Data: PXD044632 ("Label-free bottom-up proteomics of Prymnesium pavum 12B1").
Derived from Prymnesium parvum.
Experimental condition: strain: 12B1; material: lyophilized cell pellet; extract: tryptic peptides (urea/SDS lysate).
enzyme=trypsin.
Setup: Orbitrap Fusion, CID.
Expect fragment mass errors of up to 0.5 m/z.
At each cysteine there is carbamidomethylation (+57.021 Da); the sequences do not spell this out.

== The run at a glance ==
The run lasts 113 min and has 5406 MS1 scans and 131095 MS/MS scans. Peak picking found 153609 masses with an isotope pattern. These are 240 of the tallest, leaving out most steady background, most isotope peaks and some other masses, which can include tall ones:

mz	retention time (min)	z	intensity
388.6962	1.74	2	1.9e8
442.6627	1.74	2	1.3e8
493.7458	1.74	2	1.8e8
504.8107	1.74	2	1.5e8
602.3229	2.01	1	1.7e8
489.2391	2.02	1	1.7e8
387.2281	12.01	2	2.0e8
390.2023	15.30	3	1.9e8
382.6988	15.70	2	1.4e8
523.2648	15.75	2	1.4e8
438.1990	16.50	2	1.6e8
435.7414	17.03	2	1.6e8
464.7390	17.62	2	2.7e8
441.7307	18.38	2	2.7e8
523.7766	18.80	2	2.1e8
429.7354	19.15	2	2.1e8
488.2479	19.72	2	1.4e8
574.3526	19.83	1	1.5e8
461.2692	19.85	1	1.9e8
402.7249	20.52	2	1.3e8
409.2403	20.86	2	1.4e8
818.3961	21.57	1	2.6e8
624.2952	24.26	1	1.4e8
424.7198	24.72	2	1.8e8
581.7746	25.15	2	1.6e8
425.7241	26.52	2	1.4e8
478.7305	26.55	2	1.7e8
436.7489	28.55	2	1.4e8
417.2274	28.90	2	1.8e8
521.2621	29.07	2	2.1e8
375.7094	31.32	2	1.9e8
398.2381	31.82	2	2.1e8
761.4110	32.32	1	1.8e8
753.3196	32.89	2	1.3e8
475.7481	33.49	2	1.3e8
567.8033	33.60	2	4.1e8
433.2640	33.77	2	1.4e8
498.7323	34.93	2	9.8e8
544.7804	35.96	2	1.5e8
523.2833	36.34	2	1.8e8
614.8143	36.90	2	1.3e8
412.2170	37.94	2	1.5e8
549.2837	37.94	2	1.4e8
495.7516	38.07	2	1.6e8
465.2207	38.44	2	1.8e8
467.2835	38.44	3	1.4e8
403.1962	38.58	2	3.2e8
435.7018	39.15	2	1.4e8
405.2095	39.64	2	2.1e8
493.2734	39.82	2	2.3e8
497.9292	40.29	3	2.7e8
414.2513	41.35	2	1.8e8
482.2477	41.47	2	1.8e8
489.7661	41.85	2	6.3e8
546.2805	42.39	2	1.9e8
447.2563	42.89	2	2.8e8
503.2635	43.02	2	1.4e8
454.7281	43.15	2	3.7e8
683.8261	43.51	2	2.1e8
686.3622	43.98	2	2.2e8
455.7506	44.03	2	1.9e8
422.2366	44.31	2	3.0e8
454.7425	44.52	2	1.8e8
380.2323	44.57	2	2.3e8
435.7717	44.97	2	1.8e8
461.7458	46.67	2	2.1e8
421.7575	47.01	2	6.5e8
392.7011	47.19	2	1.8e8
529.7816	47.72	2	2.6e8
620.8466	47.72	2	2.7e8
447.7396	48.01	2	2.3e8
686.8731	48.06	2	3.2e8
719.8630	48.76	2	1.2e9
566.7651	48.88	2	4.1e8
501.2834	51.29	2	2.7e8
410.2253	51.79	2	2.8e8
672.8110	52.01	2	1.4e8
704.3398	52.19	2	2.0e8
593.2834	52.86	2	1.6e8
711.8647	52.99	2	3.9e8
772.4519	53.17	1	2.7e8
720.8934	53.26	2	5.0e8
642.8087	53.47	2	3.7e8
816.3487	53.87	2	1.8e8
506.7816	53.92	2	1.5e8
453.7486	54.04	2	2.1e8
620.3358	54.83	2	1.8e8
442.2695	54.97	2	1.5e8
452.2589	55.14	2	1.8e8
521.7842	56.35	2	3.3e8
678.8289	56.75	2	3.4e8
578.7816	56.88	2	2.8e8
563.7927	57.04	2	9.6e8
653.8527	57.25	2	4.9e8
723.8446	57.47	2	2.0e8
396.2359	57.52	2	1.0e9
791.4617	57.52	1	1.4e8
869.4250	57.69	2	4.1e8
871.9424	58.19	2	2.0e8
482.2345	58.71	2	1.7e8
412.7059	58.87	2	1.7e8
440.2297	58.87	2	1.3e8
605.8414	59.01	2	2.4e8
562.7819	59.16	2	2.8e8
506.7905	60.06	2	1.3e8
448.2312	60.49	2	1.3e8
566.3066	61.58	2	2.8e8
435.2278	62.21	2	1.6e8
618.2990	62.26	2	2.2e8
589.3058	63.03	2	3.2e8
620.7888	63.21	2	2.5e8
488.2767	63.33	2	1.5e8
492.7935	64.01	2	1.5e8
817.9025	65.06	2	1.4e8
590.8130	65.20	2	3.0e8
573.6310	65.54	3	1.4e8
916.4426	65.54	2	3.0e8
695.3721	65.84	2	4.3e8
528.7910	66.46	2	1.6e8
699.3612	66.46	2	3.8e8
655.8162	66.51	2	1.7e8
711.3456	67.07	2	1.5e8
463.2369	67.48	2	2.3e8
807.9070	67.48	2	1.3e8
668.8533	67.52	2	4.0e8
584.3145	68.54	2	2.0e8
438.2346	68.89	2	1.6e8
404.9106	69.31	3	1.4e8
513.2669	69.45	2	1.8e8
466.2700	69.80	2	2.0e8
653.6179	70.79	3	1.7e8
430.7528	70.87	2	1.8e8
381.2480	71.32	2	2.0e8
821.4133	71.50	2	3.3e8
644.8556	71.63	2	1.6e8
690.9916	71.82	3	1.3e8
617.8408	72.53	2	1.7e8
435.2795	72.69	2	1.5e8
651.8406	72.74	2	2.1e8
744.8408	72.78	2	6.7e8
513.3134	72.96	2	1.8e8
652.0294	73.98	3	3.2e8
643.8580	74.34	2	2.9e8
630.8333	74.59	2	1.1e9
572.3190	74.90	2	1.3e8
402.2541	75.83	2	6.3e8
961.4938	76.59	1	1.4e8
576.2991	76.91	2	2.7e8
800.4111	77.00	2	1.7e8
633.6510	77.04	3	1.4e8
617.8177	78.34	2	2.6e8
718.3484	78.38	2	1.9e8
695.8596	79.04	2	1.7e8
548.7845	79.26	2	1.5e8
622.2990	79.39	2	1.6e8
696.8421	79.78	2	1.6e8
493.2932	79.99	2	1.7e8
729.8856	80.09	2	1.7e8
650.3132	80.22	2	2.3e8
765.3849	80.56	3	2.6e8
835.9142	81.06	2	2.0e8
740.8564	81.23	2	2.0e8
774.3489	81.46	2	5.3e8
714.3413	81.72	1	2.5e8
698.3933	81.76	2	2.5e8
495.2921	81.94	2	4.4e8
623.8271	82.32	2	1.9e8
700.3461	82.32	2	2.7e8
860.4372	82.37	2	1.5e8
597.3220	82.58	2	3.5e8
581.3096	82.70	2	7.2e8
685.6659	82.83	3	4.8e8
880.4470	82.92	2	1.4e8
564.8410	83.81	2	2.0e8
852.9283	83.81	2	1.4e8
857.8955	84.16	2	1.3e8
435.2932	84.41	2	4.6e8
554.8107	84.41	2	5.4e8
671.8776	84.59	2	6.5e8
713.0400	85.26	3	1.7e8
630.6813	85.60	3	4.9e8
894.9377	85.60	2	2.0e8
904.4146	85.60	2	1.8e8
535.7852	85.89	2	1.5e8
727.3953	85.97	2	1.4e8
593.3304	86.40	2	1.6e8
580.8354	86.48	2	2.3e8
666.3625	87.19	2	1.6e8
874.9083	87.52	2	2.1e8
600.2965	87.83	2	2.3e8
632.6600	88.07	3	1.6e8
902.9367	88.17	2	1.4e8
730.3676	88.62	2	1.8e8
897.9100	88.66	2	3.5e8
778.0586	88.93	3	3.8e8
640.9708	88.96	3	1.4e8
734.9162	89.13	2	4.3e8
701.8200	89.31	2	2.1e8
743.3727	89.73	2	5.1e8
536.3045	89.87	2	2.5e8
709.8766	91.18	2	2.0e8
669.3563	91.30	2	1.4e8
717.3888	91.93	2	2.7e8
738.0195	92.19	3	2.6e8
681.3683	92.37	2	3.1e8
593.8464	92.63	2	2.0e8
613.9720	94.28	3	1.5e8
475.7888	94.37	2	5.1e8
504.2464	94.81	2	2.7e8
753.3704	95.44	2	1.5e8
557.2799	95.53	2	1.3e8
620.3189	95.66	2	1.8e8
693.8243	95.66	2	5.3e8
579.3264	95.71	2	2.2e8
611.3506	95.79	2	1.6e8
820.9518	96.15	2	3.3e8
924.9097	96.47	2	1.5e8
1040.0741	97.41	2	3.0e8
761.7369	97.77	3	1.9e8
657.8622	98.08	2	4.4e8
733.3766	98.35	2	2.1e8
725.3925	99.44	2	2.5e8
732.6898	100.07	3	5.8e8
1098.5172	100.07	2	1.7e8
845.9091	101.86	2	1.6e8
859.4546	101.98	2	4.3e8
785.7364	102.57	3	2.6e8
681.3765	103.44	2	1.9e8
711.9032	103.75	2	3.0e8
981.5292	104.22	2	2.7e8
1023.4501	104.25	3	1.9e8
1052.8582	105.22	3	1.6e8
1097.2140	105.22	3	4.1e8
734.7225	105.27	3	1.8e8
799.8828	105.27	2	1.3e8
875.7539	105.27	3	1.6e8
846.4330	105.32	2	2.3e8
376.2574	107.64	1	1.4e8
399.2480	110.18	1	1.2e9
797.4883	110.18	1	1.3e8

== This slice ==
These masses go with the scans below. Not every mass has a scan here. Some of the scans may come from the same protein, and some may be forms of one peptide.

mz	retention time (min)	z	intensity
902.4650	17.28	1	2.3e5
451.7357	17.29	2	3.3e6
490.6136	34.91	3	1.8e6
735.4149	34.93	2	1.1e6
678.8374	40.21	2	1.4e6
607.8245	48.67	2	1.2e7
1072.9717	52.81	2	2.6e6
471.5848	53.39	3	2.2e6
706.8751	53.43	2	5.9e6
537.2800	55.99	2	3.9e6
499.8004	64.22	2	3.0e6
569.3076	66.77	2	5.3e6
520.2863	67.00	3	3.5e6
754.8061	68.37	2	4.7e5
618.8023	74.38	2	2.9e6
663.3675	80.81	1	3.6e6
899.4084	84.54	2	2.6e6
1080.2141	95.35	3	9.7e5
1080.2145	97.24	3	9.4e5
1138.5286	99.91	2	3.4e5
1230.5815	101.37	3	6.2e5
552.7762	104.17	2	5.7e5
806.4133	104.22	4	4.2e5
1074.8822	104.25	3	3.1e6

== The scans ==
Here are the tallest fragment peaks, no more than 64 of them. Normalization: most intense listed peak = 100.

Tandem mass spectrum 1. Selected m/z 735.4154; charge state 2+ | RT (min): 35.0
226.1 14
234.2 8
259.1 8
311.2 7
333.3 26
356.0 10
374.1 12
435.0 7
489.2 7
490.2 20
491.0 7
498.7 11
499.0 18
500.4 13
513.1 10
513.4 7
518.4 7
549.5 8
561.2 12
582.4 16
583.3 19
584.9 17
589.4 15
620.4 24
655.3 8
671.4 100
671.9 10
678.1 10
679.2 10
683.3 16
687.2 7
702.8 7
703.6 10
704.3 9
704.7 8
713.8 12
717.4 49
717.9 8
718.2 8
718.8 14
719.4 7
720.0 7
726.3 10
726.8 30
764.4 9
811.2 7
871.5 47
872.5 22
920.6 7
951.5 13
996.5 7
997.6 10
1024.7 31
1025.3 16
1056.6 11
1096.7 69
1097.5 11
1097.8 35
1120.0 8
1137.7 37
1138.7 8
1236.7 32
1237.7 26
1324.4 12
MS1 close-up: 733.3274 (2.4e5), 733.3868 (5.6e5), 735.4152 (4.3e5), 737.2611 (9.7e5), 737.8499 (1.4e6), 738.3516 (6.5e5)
Peak identities: 234.2 = y2 +SK, 333.3 = y3 +V, 703.6 = y7, 871.5 = y9 +PA, 1096.7 = y11 +PK, 374.1 = b5, 1024.7 = b12, 1137.7 = b13 +I, 1236.7 = b14 +V, 582.4 = b7-NH3, 996.5 = a12, 500.4 = y5-NH3 or y10^2, 726.3 = parent-H2O^2, 872.5 = y9 iso1, 1138.7 = b13 iso1, 1237.7 = b14 iso1
First choice: SGGTAPKPASVAIVSK 0.90

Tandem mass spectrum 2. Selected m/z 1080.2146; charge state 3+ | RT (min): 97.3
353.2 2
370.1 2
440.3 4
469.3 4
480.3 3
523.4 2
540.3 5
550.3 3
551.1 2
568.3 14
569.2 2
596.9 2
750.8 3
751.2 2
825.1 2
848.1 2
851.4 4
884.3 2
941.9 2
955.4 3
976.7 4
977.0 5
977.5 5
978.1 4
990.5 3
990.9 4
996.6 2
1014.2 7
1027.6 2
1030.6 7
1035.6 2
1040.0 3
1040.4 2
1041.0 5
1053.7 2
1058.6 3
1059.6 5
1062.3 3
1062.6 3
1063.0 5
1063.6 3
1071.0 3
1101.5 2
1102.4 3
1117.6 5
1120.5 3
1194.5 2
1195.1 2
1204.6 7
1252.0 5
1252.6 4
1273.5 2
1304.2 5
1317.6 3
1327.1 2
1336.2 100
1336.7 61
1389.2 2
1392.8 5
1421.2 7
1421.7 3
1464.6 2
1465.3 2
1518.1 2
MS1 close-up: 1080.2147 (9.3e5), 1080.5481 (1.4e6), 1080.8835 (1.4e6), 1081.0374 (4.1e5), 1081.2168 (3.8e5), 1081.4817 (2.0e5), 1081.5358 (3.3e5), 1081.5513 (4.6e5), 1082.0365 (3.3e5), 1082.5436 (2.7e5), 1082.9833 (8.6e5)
Peak identities: 1035.6 = y9, 1194.5 = y22^2, 1252.0 = y23^2 +D, 1336.2 = y25^2 +PA, 1392.8 = y26^2 +L, 1421.2 = y27^2 +G, 568.3 = b6, 851.4 = b9 +PAD, 1336.7 = b14, 996.6 = b20^2, 550.3 = b6-H2O, 569.2 = b6 iso1
First choice: VVAQGLPADSTPLSAVMTPRPDTM(+15.99)LPTDSVR 0.90

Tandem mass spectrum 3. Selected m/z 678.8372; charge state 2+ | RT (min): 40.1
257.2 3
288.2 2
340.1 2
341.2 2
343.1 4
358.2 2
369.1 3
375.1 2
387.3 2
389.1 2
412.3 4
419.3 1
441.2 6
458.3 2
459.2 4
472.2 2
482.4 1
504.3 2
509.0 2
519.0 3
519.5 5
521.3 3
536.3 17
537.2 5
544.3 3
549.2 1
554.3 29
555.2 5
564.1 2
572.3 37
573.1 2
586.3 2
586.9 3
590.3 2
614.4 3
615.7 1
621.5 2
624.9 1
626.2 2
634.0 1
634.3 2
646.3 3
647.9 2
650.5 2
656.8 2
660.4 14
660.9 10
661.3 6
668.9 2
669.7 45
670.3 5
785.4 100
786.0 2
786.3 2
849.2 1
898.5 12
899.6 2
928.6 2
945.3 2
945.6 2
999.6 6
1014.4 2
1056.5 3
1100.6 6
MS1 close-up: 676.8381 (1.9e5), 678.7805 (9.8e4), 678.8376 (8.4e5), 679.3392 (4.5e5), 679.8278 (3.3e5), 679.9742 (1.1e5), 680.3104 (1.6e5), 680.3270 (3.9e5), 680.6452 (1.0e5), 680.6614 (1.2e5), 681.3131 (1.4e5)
Peak identities: 343.1 = y3 +PAR, 458.3 = y4 +D, 785.4 = y7 +PET, 898.5 = y8 +I, 999.6 = y9 +T, 1100.6 = y10 +T, 586.3 = y11^2 +A, 257.2 = b3 +GQA, 459.2 = b5 +TT, 572.3 = b6 +I, 1014.4 = b10, 340.1 = b4-H2O, 554.3 = b6-H2O, 544.3 = a6, 669.7 = parent-H2O^2, 555.2 = b6-H2O iso1
First choice: GQATTIPETDPAR 0.99

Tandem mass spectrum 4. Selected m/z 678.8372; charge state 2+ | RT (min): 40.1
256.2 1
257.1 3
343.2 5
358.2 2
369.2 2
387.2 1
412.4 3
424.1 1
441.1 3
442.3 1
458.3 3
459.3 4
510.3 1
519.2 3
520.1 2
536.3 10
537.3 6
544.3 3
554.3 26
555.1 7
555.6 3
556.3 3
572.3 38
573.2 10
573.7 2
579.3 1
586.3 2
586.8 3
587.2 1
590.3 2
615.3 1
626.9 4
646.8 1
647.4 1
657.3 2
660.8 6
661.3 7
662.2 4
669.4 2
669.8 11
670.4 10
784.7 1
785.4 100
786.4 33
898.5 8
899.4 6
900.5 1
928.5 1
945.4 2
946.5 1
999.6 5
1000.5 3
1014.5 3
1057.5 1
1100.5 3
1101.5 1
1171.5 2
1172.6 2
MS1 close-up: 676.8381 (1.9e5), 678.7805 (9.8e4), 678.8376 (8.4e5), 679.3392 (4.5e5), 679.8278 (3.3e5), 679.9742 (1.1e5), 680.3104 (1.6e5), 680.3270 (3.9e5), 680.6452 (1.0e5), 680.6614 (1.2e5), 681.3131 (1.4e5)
Same precursor as scan 3 and at about the same time. The peaks in common include scan 3's b10, y3, y4, y7, y8, y9, y10 and y11^2.
Peak identities: 343.2 = y3 +PAR, 458.3 = y4 +D, 785.4 = y7 +PET, 898.5 = y8 +I, 999.6 = y9 +T, 1100.5 = y10 +T, 1171.5 = y11 +A, 586.3 = y11^2, 257.1 = b3 +GQA, 358.2 = b4 +T, 459.3 = b5 +T, 572.3 = b6 +I, 669.4 = b7 +P, 1014.5 = b10 +ETD, 554.3 = b6-H2O, 544.3 = a6, 669.8 = parent-H2O^2, 555.1 = b6-H2O iso1, 573.2 = b6 iso1, 786.4 = y7 iso1, 1000.5 = y9 iso1, 1101.5 = y10 iso1
First choice: GQATTIPETDPAR 0.99

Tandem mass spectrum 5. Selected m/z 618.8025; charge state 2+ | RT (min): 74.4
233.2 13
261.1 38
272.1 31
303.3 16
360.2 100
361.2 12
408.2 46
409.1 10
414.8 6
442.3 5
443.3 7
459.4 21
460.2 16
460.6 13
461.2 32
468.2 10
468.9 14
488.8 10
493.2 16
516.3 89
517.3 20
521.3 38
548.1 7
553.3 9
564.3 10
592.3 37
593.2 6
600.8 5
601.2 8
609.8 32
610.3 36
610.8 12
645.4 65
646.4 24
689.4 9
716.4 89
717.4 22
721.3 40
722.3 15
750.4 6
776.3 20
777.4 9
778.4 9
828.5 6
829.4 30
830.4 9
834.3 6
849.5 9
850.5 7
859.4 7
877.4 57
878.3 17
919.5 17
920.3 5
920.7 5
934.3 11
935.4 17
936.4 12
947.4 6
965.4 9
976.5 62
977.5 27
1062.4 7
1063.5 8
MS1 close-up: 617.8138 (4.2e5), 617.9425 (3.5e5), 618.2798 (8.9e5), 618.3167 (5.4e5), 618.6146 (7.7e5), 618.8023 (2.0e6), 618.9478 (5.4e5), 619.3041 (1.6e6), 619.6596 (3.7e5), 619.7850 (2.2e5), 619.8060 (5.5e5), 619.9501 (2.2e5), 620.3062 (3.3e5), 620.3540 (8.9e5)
Peak identities: 303.3 = y2 +QR, 360.2 = y3 +G, 516.3 = y5 +GV, 645.4 = y6 +E, 716.4 = y7 +A, 829.4 = y8 +L, 976.5 = y9 +F, 488.8 = y9^2, 553.3 = y10^2 +E, 261.1 = b2 +ME, 408.2 = b3 +F, 521.3 = b4 +L, 592.3 = b5 +A, 721.3 = b6 +E, 778.4 = b7 +G, 877.4 = b8 +V, 934.3 = b9 +G, 1062.4 = b10 +Q, 442.3 = y4-NH3, 859.4 = b8-H2O, 233.2 = a2, 493.2 = a4, 564.3 = a5, 750.4 = a7, 849.5 = a8, 610.3 = parent-H2O^2, 361.2 = y3 iso1, 409.1 = b3 iso1, 517.3 = y5 iso1, 593.2 = b5 iso1, 646.4 = y6 iso1, 717.4 = y7 iso1, 722.3 = b6 iso1, 830.4 = y8 iso1, 878.3 = b8 iso1, 977.5 = y9 iso1
First choice: MEFLAEGVGQR 0.99

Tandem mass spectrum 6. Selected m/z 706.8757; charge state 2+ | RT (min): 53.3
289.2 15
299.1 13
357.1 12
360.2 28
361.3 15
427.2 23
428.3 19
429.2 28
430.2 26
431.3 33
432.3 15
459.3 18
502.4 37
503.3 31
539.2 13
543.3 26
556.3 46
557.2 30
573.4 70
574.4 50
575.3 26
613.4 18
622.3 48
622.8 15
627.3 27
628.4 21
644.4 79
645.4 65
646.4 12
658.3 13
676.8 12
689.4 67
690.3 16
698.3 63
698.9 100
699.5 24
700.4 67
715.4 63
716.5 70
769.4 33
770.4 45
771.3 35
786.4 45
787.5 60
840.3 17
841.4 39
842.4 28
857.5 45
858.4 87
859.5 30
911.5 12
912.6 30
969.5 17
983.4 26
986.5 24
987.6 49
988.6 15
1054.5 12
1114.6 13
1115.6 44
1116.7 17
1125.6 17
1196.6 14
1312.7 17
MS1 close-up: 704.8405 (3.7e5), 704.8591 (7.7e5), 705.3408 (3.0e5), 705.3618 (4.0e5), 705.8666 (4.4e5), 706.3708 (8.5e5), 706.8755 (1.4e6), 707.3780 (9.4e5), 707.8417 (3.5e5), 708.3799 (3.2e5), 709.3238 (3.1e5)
Peak identities: 289.2 = y3 +AAK, 360.2 = y4 +A, 431.3 = y5 +A, 502.4 = y6 +A, 573.4 = y7 +A, 644.4 = y8 +A, 715.4 = y9 +A, 786.4 = y10 +A, 857.5 = y11 +A, 429.2 = y11^2, 986.5 = y12 +E, 1114.6 = y13 +Q, 622.3 = y14^2 +Q, 299.1 = b3 +VAQ, 427.2 = b4 +Q, 556.3 = b5 +E, 627.3 = b6 +A, 698.3 = b7 +A, 769.4 = b8 +A, 911.5 = b10 +AA, 969.5 = y12-NH3, 539.2 = b5-NH3
First choice: VAQQEAAAAAAAAAAK 0.99

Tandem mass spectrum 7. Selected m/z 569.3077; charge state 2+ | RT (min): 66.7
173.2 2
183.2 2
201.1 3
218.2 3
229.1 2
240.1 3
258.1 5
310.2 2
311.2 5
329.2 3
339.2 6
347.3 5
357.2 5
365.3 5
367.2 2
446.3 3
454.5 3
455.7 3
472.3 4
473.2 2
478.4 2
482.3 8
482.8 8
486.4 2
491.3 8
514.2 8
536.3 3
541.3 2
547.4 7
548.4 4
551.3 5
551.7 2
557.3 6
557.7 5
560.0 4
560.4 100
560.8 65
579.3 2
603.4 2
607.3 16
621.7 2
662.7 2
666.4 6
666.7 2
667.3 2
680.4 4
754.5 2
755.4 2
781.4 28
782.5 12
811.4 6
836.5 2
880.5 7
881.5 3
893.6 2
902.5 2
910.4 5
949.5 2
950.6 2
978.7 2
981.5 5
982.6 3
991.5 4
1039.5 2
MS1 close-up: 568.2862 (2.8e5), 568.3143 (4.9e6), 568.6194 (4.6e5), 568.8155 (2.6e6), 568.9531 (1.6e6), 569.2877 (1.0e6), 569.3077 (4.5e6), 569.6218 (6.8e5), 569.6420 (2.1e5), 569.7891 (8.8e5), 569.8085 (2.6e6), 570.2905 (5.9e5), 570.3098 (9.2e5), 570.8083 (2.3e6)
Peak identities: 218.2 = y2 +AK, 365.3 = y3 +F, 478.4 = y4 +L, 579.3 = y5 +T, 666.4 = y6 +S, 781.4 = y7 +D, 880.5 = y8 +V, 981.5 = y9 +T, 491.3 = y9^2, 258.1 = b3 +VGT, 357.2 = b4 +V, 472.3 = b5 +D, 991.5 = b10, 201.1 = y2-NH3, 347.3 = y3-H2O, 240.1 = b3-H2O, 339.2 = b4-H2O, 541.3 = b6-H2O, 902.5 = b9-H2O, 329.2 = a4, 560.4 = parent-H2O^2, 782.5 = y7 iso1, 881.5 = y8 iso1, 982.6 = y9 iso1
First choice: VGTVDSTLFAK 0.99

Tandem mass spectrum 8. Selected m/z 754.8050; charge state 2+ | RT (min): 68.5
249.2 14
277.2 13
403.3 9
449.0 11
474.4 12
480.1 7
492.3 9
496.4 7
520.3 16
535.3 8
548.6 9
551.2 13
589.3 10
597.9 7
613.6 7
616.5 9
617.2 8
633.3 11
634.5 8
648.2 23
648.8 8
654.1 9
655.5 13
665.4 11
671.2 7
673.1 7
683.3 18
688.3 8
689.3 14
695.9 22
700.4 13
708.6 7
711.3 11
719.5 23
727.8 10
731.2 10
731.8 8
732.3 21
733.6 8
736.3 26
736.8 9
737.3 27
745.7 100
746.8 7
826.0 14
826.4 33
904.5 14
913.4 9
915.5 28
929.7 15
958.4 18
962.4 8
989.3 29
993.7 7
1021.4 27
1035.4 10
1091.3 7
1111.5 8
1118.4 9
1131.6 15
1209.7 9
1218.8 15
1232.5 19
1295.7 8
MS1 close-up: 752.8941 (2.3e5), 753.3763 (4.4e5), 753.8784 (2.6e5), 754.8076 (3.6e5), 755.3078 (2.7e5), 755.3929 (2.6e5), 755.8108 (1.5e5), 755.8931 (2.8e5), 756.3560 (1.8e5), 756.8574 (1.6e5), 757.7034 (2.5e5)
Peak identities: 551.2 = y4, 826.4 = y6 +CD, 989.3 = y7 +Y, 1118.4 = y8 +E, 1232.5 = y9 +N, 277.2 = b2 +YL, 520.3 = b4 +NE, 683.3 = b5 +Y, 958.4 = b7 +CD, 665.4 = b5-H2O, 249.2 = a2, 492.3 = a4, 745.7 = parent-H2O^2
First choice: YLNEYCDDFNR 0.99

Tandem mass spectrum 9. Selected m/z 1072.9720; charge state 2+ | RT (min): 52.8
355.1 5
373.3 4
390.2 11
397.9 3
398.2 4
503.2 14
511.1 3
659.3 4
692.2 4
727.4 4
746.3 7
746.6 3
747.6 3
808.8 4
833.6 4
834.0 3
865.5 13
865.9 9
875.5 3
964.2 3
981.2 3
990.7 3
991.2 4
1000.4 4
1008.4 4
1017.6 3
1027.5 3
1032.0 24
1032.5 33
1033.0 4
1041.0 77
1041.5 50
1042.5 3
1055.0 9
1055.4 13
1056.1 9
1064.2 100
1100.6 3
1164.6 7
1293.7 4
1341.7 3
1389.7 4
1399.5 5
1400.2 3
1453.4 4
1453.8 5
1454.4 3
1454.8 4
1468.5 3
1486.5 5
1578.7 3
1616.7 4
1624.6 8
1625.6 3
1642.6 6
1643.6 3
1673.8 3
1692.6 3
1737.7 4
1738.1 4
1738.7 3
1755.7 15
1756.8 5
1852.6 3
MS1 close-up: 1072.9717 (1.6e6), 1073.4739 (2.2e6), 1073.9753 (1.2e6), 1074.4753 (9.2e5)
Peak identities: -
First choice: unassigned

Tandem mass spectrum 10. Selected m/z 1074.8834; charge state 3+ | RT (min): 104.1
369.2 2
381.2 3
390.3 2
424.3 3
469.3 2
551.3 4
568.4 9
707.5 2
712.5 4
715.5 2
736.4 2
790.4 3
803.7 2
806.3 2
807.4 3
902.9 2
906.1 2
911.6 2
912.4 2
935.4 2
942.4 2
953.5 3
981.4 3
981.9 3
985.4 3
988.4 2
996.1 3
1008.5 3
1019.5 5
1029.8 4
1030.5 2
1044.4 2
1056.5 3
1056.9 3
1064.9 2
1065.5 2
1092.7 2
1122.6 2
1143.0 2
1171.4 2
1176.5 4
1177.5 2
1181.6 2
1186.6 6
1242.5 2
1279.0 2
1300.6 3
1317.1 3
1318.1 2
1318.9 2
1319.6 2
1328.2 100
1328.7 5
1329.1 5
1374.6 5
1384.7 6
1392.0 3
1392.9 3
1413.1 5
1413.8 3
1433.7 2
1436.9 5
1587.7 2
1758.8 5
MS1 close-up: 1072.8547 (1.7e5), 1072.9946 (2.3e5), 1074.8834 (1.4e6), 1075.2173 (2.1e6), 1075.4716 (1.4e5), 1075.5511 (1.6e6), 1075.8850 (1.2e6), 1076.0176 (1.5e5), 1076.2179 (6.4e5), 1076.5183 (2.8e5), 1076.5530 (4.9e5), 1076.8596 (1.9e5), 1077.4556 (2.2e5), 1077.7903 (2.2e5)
Against scan 2, the neutral mass is about 15.99 Da lighter. The peaks in common include scan 2's b6. Moved by the same mass, divided by the ion's charge: that scan's y9 to 1019.5, y22^2 to 1186.6, y25^2 to 1328.2, y26^2 to 1384.7, y27^2 to 1413.1.
Peak identities: 1019.5 = y9, 1092.7 = y20^2, 1143.0 = y21^2 +T, 1186.6 = y22^2 +S, 1328.2 = y25^2 +PAD, 1384.7 = y26^2 +L, 1413.1 = y27^2 +G, 568.4 = b6, 736.4 = b8 +PA, 381.2 = b4-NH3, 551.3 = b6-NH3
First choice: VVAQGLPADSTPLSAVMTPRPDTMLPTDSVR 0.90

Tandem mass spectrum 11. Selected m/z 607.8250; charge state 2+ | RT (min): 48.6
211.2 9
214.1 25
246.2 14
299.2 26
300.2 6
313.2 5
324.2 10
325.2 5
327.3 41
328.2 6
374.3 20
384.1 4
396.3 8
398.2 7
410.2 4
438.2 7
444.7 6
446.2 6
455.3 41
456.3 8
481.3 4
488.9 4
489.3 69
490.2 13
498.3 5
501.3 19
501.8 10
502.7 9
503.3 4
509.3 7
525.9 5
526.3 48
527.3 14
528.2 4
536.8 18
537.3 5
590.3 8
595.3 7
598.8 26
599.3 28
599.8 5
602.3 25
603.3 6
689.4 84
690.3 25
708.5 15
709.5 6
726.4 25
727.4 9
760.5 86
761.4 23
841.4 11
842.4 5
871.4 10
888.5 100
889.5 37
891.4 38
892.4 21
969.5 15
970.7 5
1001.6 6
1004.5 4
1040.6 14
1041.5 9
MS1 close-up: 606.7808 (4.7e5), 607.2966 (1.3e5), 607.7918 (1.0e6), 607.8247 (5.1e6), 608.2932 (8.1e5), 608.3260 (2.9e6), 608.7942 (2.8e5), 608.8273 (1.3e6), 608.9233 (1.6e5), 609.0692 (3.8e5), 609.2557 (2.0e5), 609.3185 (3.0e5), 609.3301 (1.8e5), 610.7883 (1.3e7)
Peak identities: 246.2 = y2 +AR, 374.3 = y3 +Q, 489.3 = y4 +D, 602.3 = y5 +L, 689.4 = y6 +S, 760.5 = y7 +A, 888.5 = y8 +Q, 444.7 = y8^2, 1001.6 = y9 +I, 501.3 = y9^2, 536.8 = y10^2 +A, 214.1 = b3 +AAA, 327.3 = b4 +I, 455.3 = b5 +Q, 526.3 = b6 +A, 726.4 = b8 +SL, 841.4 = b9 +D, 969.5 = b10 +Q, 1040.6 = b11 +A, 871.4 = y8-NH3, 438.2 = b5-NH3, 509.3 = b6-NH3, 595.3 = b7-H2O, 708.5 = b8-H2O, 299.2 = a4, 498.3 = a6, 598.8 = parent-H2O^2, 456.3 = b5 iso1, 490.2 = y4 iso1, 527.3 = b6 iso1, 603.3 = y5 iso1, 690.3 = y6 iso1, 727.4 = b8 iso1, 761.4 = y7 iso1, 842.4 = b9 iso1, 889.5 = y8 iso1, 970.7 = b10 iso1, 1041.5 = b11 iso1
First choice: AAAIQASLDQAR 0.99

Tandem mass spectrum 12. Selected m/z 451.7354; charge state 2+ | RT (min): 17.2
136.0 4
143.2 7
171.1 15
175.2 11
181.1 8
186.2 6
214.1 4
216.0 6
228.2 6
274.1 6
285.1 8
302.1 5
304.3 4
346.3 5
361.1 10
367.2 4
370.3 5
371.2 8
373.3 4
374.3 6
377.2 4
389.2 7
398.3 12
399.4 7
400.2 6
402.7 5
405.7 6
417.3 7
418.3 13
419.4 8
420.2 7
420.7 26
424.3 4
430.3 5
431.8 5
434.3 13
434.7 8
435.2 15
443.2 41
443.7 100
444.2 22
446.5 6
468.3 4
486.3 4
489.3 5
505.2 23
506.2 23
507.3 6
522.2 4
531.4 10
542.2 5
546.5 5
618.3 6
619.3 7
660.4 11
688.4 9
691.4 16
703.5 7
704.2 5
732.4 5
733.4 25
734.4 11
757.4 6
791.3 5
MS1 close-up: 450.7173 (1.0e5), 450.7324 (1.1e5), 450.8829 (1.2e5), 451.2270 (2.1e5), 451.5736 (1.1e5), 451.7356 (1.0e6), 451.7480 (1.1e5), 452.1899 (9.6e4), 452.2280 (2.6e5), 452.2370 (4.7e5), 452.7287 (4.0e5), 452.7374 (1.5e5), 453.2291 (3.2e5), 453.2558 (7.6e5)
Peak identities: 175.2 = y1 +R, 304.3 = y2 +E, 361.1 = y3 +G, 418.3 = y4 +G, 505.2 = y5 +S, 618.3 = y6 +L, 732.4 = y7 +N, 171.1 = b2 +VA, 285.1 = b3 +N, 398.3 = b4 +L, 542.2 = b6 +SG, 468.3 = b5-NH3, 143.2 = a2, 443.2 = parent-H2O^2, 443.7 = parent-NH3^2
First choice: VANLSGGER 0.99

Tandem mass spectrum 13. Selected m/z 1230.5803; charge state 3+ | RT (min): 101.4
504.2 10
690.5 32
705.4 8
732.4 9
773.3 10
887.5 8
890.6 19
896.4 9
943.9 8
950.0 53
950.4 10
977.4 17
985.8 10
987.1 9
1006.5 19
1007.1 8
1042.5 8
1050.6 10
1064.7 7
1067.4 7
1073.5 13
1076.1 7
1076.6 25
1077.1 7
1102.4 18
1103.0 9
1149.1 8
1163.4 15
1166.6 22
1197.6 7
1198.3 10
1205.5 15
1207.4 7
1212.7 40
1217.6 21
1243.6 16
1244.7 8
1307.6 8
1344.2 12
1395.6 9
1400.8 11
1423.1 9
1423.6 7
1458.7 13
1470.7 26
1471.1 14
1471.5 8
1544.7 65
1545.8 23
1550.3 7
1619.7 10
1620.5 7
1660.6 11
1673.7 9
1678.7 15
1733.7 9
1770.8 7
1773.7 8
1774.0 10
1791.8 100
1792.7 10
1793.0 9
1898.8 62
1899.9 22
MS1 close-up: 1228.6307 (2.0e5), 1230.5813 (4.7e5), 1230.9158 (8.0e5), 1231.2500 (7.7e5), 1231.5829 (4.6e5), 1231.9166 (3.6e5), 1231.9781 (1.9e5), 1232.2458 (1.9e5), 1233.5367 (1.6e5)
Peak identities: 504.2 = y4, 690.5 = y6 +GE, 1076.6 = y10, 1205.5 = y11 +E, 1544.7 = y14 +PEL, 1673.7 = y15 +E, 1898.8 = y17 +PQ, 950.0 = y17^2, 1006.5 = y18^2 +L, 1344.2 = y25^2, 1470.7 = y27^2 +PR, 1458.7 = b14, 1678.7 = b16 +GY, 1791.8 = b17 +L, 896.4 = b17^2, 1073.5 = b20^2 +PQE, 1307.6 = b24^2, 1400.8 = b26^2 +GE, 1207.4 = y22-H2O^2, 887.5 = b17-H2O^2, 1064.7 = b20-H2O^2, 1545.8 = y14 iso1, 1792.7 = b17 iso1, 1899.9 = y17 iso1
First choice: EFDGTAEPRPGTSIGYLPQEPELEGETVGESLER 0.90

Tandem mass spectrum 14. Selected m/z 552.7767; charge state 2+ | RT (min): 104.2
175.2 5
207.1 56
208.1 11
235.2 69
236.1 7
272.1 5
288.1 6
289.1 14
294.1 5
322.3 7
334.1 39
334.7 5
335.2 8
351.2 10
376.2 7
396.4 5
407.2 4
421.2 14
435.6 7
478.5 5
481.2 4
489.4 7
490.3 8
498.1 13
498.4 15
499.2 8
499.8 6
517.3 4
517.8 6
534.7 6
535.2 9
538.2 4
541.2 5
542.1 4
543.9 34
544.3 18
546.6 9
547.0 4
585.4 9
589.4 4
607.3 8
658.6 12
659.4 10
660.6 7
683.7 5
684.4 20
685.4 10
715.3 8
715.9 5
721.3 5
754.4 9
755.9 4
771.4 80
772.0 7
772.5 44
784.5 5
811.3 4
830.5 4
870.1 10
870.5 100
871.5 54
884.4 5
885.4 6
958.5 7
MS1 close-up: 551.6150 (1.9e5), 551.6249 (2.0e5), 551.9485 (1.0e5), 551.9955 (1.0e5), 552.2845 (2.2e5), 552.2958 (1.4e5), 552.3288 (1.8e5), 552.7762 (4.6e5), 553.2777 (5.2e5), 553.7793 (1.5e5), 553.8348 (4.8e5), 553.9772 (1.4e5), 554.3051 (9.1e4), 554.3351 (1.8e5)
Peak identities: 294.1 = y2 +FK, 351.2 = y3 +G, 498.4 = y4 +F, 684.4 = y5 +W, 771.4 = y6 +S, 870.5 = y7 +V, 517.3 = y8^2 +Y, 235.2 = b2 +AY, 334.1 = b3 +V, 421.2 = b4 +S, 607.3 = b5 +W, 754.4 = b6 +F, 811.3 = b7 +G, 958.5 = b8 +F, 589.4 = b5-H2O, 207.1 = a2, 543.9 = parent-H2O^2, 685.4 = y5 iso1, 871.5 = y7 iso1
First choice: AYVSWFGFK 0.99

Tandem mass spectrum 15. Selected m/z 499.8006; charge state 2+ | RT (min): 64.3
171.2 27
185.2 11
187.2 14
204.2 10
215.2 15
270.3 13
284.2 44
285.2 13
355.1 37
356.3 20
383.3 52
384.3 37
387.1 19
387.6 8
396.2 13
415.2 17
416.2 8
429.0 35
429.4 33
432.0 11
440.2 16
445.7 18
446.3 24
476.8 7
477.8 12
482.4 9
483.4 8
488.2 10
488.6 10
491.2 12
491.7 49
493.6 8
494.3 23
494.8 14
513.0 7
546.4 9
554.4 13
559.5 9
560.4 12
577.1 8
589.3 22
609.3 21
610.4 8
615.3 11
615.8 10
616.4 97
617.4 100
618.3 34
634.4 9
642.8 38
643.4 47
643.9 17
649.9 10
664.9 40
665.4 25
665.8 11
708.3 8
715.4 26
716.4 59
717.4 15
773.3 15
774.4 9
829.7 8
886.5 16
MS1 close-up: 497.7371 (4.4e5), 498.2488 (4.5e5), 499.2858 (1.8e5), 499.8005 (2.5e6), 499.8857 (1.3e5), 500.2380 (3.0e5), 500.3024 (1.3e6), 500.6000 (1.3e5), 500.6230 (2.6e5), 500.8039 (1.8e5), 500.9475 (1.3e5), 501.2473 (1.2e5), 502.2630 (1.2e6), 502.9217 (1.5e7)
Peak identities: 204.2 = y2 +GK, 446.3 = y5 +NGA, 616.4 = y7 +GL, 715.4 = y8 +V, 171.2 = b2 +IG, 284.2 = b3 +L, 383.3 = b4 +V, 440.2 = b5 +G, 187.2 = y2-NH3
First choice: IGLVGLNGAGK 0.99

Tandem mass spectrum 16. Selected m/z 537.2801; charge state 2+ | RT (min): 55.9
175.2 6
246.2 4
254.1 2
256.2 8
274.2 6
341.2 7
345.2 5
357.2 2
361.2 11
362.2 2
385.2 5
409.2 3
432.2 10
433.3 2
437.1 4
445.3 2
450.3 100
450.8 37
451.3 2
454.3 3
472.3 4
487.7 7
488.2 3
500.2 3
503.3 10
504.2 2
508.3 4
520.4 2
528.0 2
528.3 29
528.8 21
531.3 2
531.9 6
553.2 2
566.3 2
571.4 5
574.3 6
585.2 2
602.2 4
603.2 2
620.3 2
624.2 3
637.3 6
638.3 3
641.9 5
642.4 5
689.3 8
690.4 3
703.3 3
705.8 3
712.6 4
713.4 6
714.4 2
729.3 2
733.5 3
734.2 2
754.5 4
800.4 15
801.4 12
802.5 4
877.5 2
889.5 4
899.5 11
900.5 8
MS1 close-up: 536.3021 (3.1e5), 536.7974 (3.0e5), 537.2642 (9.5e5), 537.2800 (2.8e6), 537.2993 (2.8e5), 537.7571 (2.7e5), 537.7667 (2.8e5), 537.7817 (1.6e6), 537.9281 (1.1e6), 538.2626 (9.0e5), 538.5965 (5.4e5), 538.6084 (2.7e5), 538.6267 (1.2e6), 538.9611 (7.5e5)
Peak identities: 274.2 = y2 +VR, 361.2 = y3 +S, 432.2 = y4 +A, 503.3 = y5 +A, 574.3 = y6 +A, 689.3 = y7 +D, 345.2 = y7^2, 899.5 = y9 +PL, 450.3 = y9^2, 385.2 = b4, 500.2 = b5 +D, 571.4 = b6 +A, 642.4 = b7 +A, 713.4 = b8 +A, 800.4 = b9 +S, 256.2 = y2-H2O, 254.1 = b3-H2O, 553.2 = b6-H2O, 472.3 = a5, 528.3 = parent-H2O^2, 362.2 = y3 iso1, 433.3 = y4 iso1, 504.2 = y5 iso1, 690.4 = y7 iso1, 714.4 = b8 iso1, 900.5 = y9 iso1
First choice: SSPLDAAASVR 0.99

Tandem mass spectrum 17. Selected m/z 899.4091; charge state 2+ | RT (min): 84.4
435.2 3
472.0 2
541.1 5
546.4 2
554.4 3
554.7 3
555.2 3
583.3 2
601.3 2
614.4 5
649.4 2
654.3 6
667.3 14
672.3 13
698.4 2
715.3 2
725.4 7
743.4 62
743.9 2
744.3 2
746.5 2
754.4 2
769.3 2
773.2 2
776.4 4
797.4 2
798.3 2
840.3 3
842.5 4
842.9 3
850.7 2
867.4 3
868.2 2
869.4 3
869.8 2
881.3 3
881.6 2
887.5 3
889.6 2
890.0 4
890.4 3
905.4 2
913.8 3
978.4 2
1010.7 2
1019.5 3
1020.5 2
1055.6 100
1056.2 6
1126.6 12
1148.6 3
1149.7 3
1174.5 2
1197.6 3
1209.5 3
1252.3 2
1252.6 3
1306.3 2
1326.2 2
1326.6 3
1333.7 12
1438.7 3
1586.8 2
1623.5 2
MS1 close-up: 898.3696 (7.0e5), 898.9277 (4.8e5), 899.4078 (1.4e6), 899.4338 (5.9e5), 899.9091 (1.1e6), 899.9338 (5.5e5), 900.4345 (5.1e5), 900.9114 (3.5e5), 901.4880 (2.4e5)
Peak identities: 546.4 = y5, 1055.6 = y9, 1126.6 = y10 +A, 1197.6 = y11 +A, 1326.6 = y12 +E, 601.3 = b6, 672.3 = b7 +A, 743.4 = b8 +A, 840.3 = b9 +P, 1252.6 = b12 +PEW, 1438.7 = b13 +W, 583.3 = b6-H2O, 654.3 = b7-H2O, 725.4 = b8-H2O, 890.4 = parent-H2O^2
First choice: AAEEAEAAPPEWWGGAR 0.99

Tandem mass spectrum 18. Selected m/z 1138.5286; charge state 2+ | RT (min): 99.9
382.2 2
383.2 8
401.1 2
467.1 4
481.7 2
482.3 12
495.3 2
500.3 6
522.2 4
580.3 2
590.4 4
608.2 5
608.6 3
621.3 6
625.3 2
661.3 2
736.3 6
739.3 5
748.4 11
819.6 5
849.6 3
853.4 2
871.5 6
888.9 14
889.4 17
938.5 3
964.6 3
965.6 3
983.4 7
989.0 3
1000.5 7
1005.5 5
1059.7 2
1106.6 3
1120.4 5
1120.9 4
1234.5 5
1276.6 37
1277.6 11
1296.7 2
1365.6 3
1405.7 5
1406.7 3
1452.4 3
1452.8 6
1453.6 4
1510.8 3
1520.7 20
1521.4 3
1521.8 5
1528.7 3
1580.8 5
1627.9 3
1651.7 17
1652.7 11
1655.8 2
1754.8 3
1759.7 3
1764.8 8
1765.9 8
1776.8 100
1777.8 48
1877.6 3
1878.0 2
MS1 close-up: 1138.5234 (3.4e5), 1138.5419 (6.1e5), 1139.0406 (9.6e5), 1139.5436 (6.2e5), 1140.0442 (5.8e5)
Peak identities: 522.2 = y4, 621.3 = y5 +V, 736.3 = y6 +D, 590.4 = y10^2, 1276.6 = y11 +P, 1405.7 = y12 +E, 1520.7 = y13 +D, 1651.7 = y14 +M, 1764.8 = y15 +L, 1878.0 = y16 +L, 989.0 = y17^2 +V, 625.3 = b7, 871.5 = b9 +MD, 1000.5 = b10 +E, 1655.8 = b16, 1754.8 = b17 +V, 382.2 = b5-NH3, 495.3 = b6-NH3, 608.2 = b7-NH3, 739.3 = b8-NH3, 853.4 = b9-H2O, 983.4 = b10-NH3, 1627.9 = a16, 1277.6 = y11 iso1, 1406.7 = y12 iso1, 1652.7 = y14 iso1, 1765.9 = y15 iso1
First choice: AGGNVLLMDEPTNDLDVDTMR 0.99

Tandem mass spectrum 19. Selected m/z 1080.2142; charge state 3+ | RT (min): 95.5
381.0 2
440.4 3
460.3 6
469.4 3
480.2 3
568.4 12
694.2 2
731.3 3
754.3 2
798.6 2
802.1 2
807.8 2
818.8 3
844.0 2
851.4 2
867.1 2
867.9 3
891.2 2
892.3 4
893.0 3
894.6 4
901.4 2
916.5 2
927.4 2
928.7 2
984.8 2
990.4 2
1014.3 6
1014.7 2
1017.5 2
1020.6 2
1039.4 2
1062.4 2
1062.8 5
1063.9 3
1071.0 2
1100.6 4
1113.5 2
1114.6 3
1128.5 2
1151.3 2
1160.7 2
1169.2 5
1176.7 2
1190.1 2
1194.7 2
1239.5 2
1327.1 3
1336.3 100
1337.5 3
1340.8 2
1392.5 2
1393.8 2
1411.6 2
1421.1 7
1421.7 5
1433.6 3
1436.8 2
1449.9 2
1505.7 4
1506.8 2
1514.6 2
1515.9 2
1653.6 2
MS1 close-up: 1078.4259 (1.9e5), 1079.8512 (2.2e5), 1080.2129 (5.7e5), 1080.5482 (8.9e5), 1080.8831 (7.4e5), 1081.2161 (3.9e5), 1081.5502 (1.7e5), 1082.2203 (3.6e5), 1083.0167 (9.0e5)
Same precursor as scan 2, but 2 min earlier. A modification may sit on another residue here, which would move the fragments between the two sites. The peaks in common include that scan's b6, y22^2, y25^2 and y27^2.
Peak identities: 916.5 = y16^2, 1100.6 = y20^2, 1194.7 = y22^2 +ST, 1336.3 = y25^2 +PAD, 1421.1 = y27^2 +GL, 1014.3 = y29^3 +AQ, 568.4 = b6, 901.4 = y8-NH3
First choice: VVAQGLPADSTPLSAVM(+15.99)TPRPDTMLPTDSVR 0.55 or VVAQGLPADSTPLSAVMTPRPDTM(+15.99)LPTDSVR 0.30
Same sequence; the site is what is uncertain.

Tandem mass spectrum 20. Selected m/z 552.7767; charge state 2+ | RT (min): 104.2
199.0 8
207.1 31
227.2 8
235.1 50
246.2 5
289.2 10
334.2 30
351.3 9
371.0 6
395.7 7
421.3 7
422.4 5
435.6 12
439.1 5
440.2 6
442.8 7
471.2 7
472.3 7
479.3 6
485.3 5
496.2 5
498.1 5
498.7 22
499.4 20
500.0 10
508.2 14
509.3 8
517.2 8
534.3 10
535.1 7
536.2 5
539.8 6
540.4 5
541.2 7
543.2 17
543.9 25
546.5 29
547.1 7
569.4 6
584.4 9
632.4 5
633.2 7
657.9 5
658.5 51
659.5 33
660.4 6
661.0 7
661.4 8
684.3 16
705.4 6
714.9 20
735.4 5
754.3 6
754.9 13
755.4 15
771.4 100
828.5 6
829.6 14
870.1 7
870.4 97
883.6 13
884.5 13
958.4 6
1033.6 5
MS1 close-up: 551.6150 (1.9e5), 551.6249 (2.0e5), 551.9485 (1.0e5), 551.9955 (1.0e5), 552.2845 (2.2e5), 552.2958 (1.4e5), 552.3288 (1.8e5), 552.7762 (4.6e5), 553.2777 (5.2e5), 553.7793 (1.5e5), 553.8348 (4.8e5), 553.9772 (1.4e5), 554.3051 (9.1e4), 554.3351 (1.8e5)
The same precursor as scan 14 and at about the same time. Recurring here: scan 14's b2, b3, b4, b8, y3, y5, y6 and y7.
Peak identities: 351.3 = y3 +GFK, 684.3 = y5 +WF, 771.4 = y6 +S, 870.4 = y7 +V, 1033.6 = y8 +Y, 235.1 = b2 +AY, 334.2 = b3 +V, 421.3 = b4 +S, 958.4 = b8, 508.2 = y8-H2O^2, 207.1 = a2, 543.9 = parent-H2O^2
First choice: AYVSWFGFK 0.99

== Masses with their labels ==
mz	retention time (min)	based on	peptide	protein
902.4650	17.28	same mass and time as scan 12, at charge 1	VANLSGGER	ABC transporter domain-containing protein (A0AB34JPB3)
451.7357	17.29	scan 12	VANLSGGER	ABC transporter domain-containing protein (A0AB34JPB3)
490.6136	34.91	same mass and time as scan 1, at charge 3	SGGTAPKPASVAIVSK	Cilia- and flagella-associated protein 45 (A0AB34IJ60)
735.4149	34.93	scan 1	SGGTAPKPASVAIVSK	Cilia- and flagella-associated protein 45 (A0AB34IJ60)
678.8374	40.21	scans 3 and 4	GQATTIPETDPAR	Uncharacterized protein (A0AB34JYP7)
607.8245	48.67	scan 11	AAAIQASLDQAR	Cilia- and flagella-associated protein 45 (A0AB34IJ60)
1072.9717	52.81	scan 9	unknown	-
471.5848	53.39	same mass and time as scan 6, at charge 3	VAQQEAAAAAAAAAAK	a variant or close relative of Cilia- and flagella-associated protein 45 (A0AB34IJ60)
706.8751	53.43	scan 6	VAQQEAAAAAAAAAAK	a variant or close relative of Cilia- and flagella-associated protein 45 (A0AB34IJ60)
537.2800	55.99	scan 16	SSPLDAAASVR	CBS domain-containing protein (A0AB34IC73)
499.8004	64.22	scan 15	IGLVGLNGAGK	ABC transporter domain-containing protein (A0AB34JPB3)
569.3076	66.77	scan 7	VGTVDSTLFAK	Cilia- and flagella-associated protein 45 (A0AB34IJ60)
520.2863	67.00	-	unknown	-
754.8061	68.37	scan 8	YLNEYCDDFNR	Uncharacterized protein (A0AB34JYP7)
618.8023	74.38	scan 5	MEFLAEGVGQR	Cilia- and flagella-associated protein 45 (A0AB34IJ60)
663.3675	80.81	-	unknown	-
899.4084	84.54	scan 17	AAEEAEAAPPEWWGGAR	CBS domain-containing protein (A0AB34IC73)
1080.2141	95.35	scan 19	VVAQGLPADSTPLSAVM(+15.99)TPRPDTMLPTDSVR (site uncertain)	CBS domain-containing protein (A0AB34IC73)
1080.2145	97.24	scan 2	VVAQGLPADSTPLSAVMTPRPDTM(+15.99)LPTDSVR	CBS domain-containing protein (A0AB34IC73)
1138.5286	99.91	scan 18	AGGNVLLMDEPTNDLDVDTMR	ABC transporter domain-containing protein (A0AB34JPB3)
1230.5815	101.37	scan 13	EFDGTAEPRPGTSIGYLPQEPELEGETVGESLER	ABC transporter domain-containing protein (A0AB34JPB3)
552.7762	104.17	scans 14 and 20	AYVSWFGFK	ABC transporter domain-containing protein (A0AB34JPB3)
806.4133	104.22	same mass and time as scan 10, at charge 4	VVAQGLPADSTPLSAVMTPRPDTMLPTDSVR	CBS domain-containing protein (A0AB34IC73)
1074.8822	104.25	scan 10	VVAQGLPADSTPLSAVMTPRPDTMLPTDSVR	CBS domain-containing protein (A0AB34IC73)

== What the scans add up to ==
- Scans 1, 5, 6, 7 and 11: 5 peptides of Cilia- and flagella-associated protein 45 (AB1Y20_011796, A0AB34IJ60) or of its close relatives.
- Scans 2, 10, 16, 17 and 19: 3 peptides of CBS domain-containing protein (AB1Y20_017020, A0AB34IC73). These scans cover residues 215-225, 260-290 and 434-450 of its 508 residues.
- Scans 3, 4 and 8: 2 peptides of Uncharacterized protein (AB1Y20_015512, A0AB34JYP7). These scans cover residues 31-43 and 93-103 of its 197 residues.
- Scans 12, 13, 14, 15, 18 and 20: 5 peptides of ABC transporter domain-containing protein (AB1Y20_018823, A0AB34JPB3). These scans cover residues 118-128, 141-174, 511-519, 527-535 and 546-566 of its 640 residues.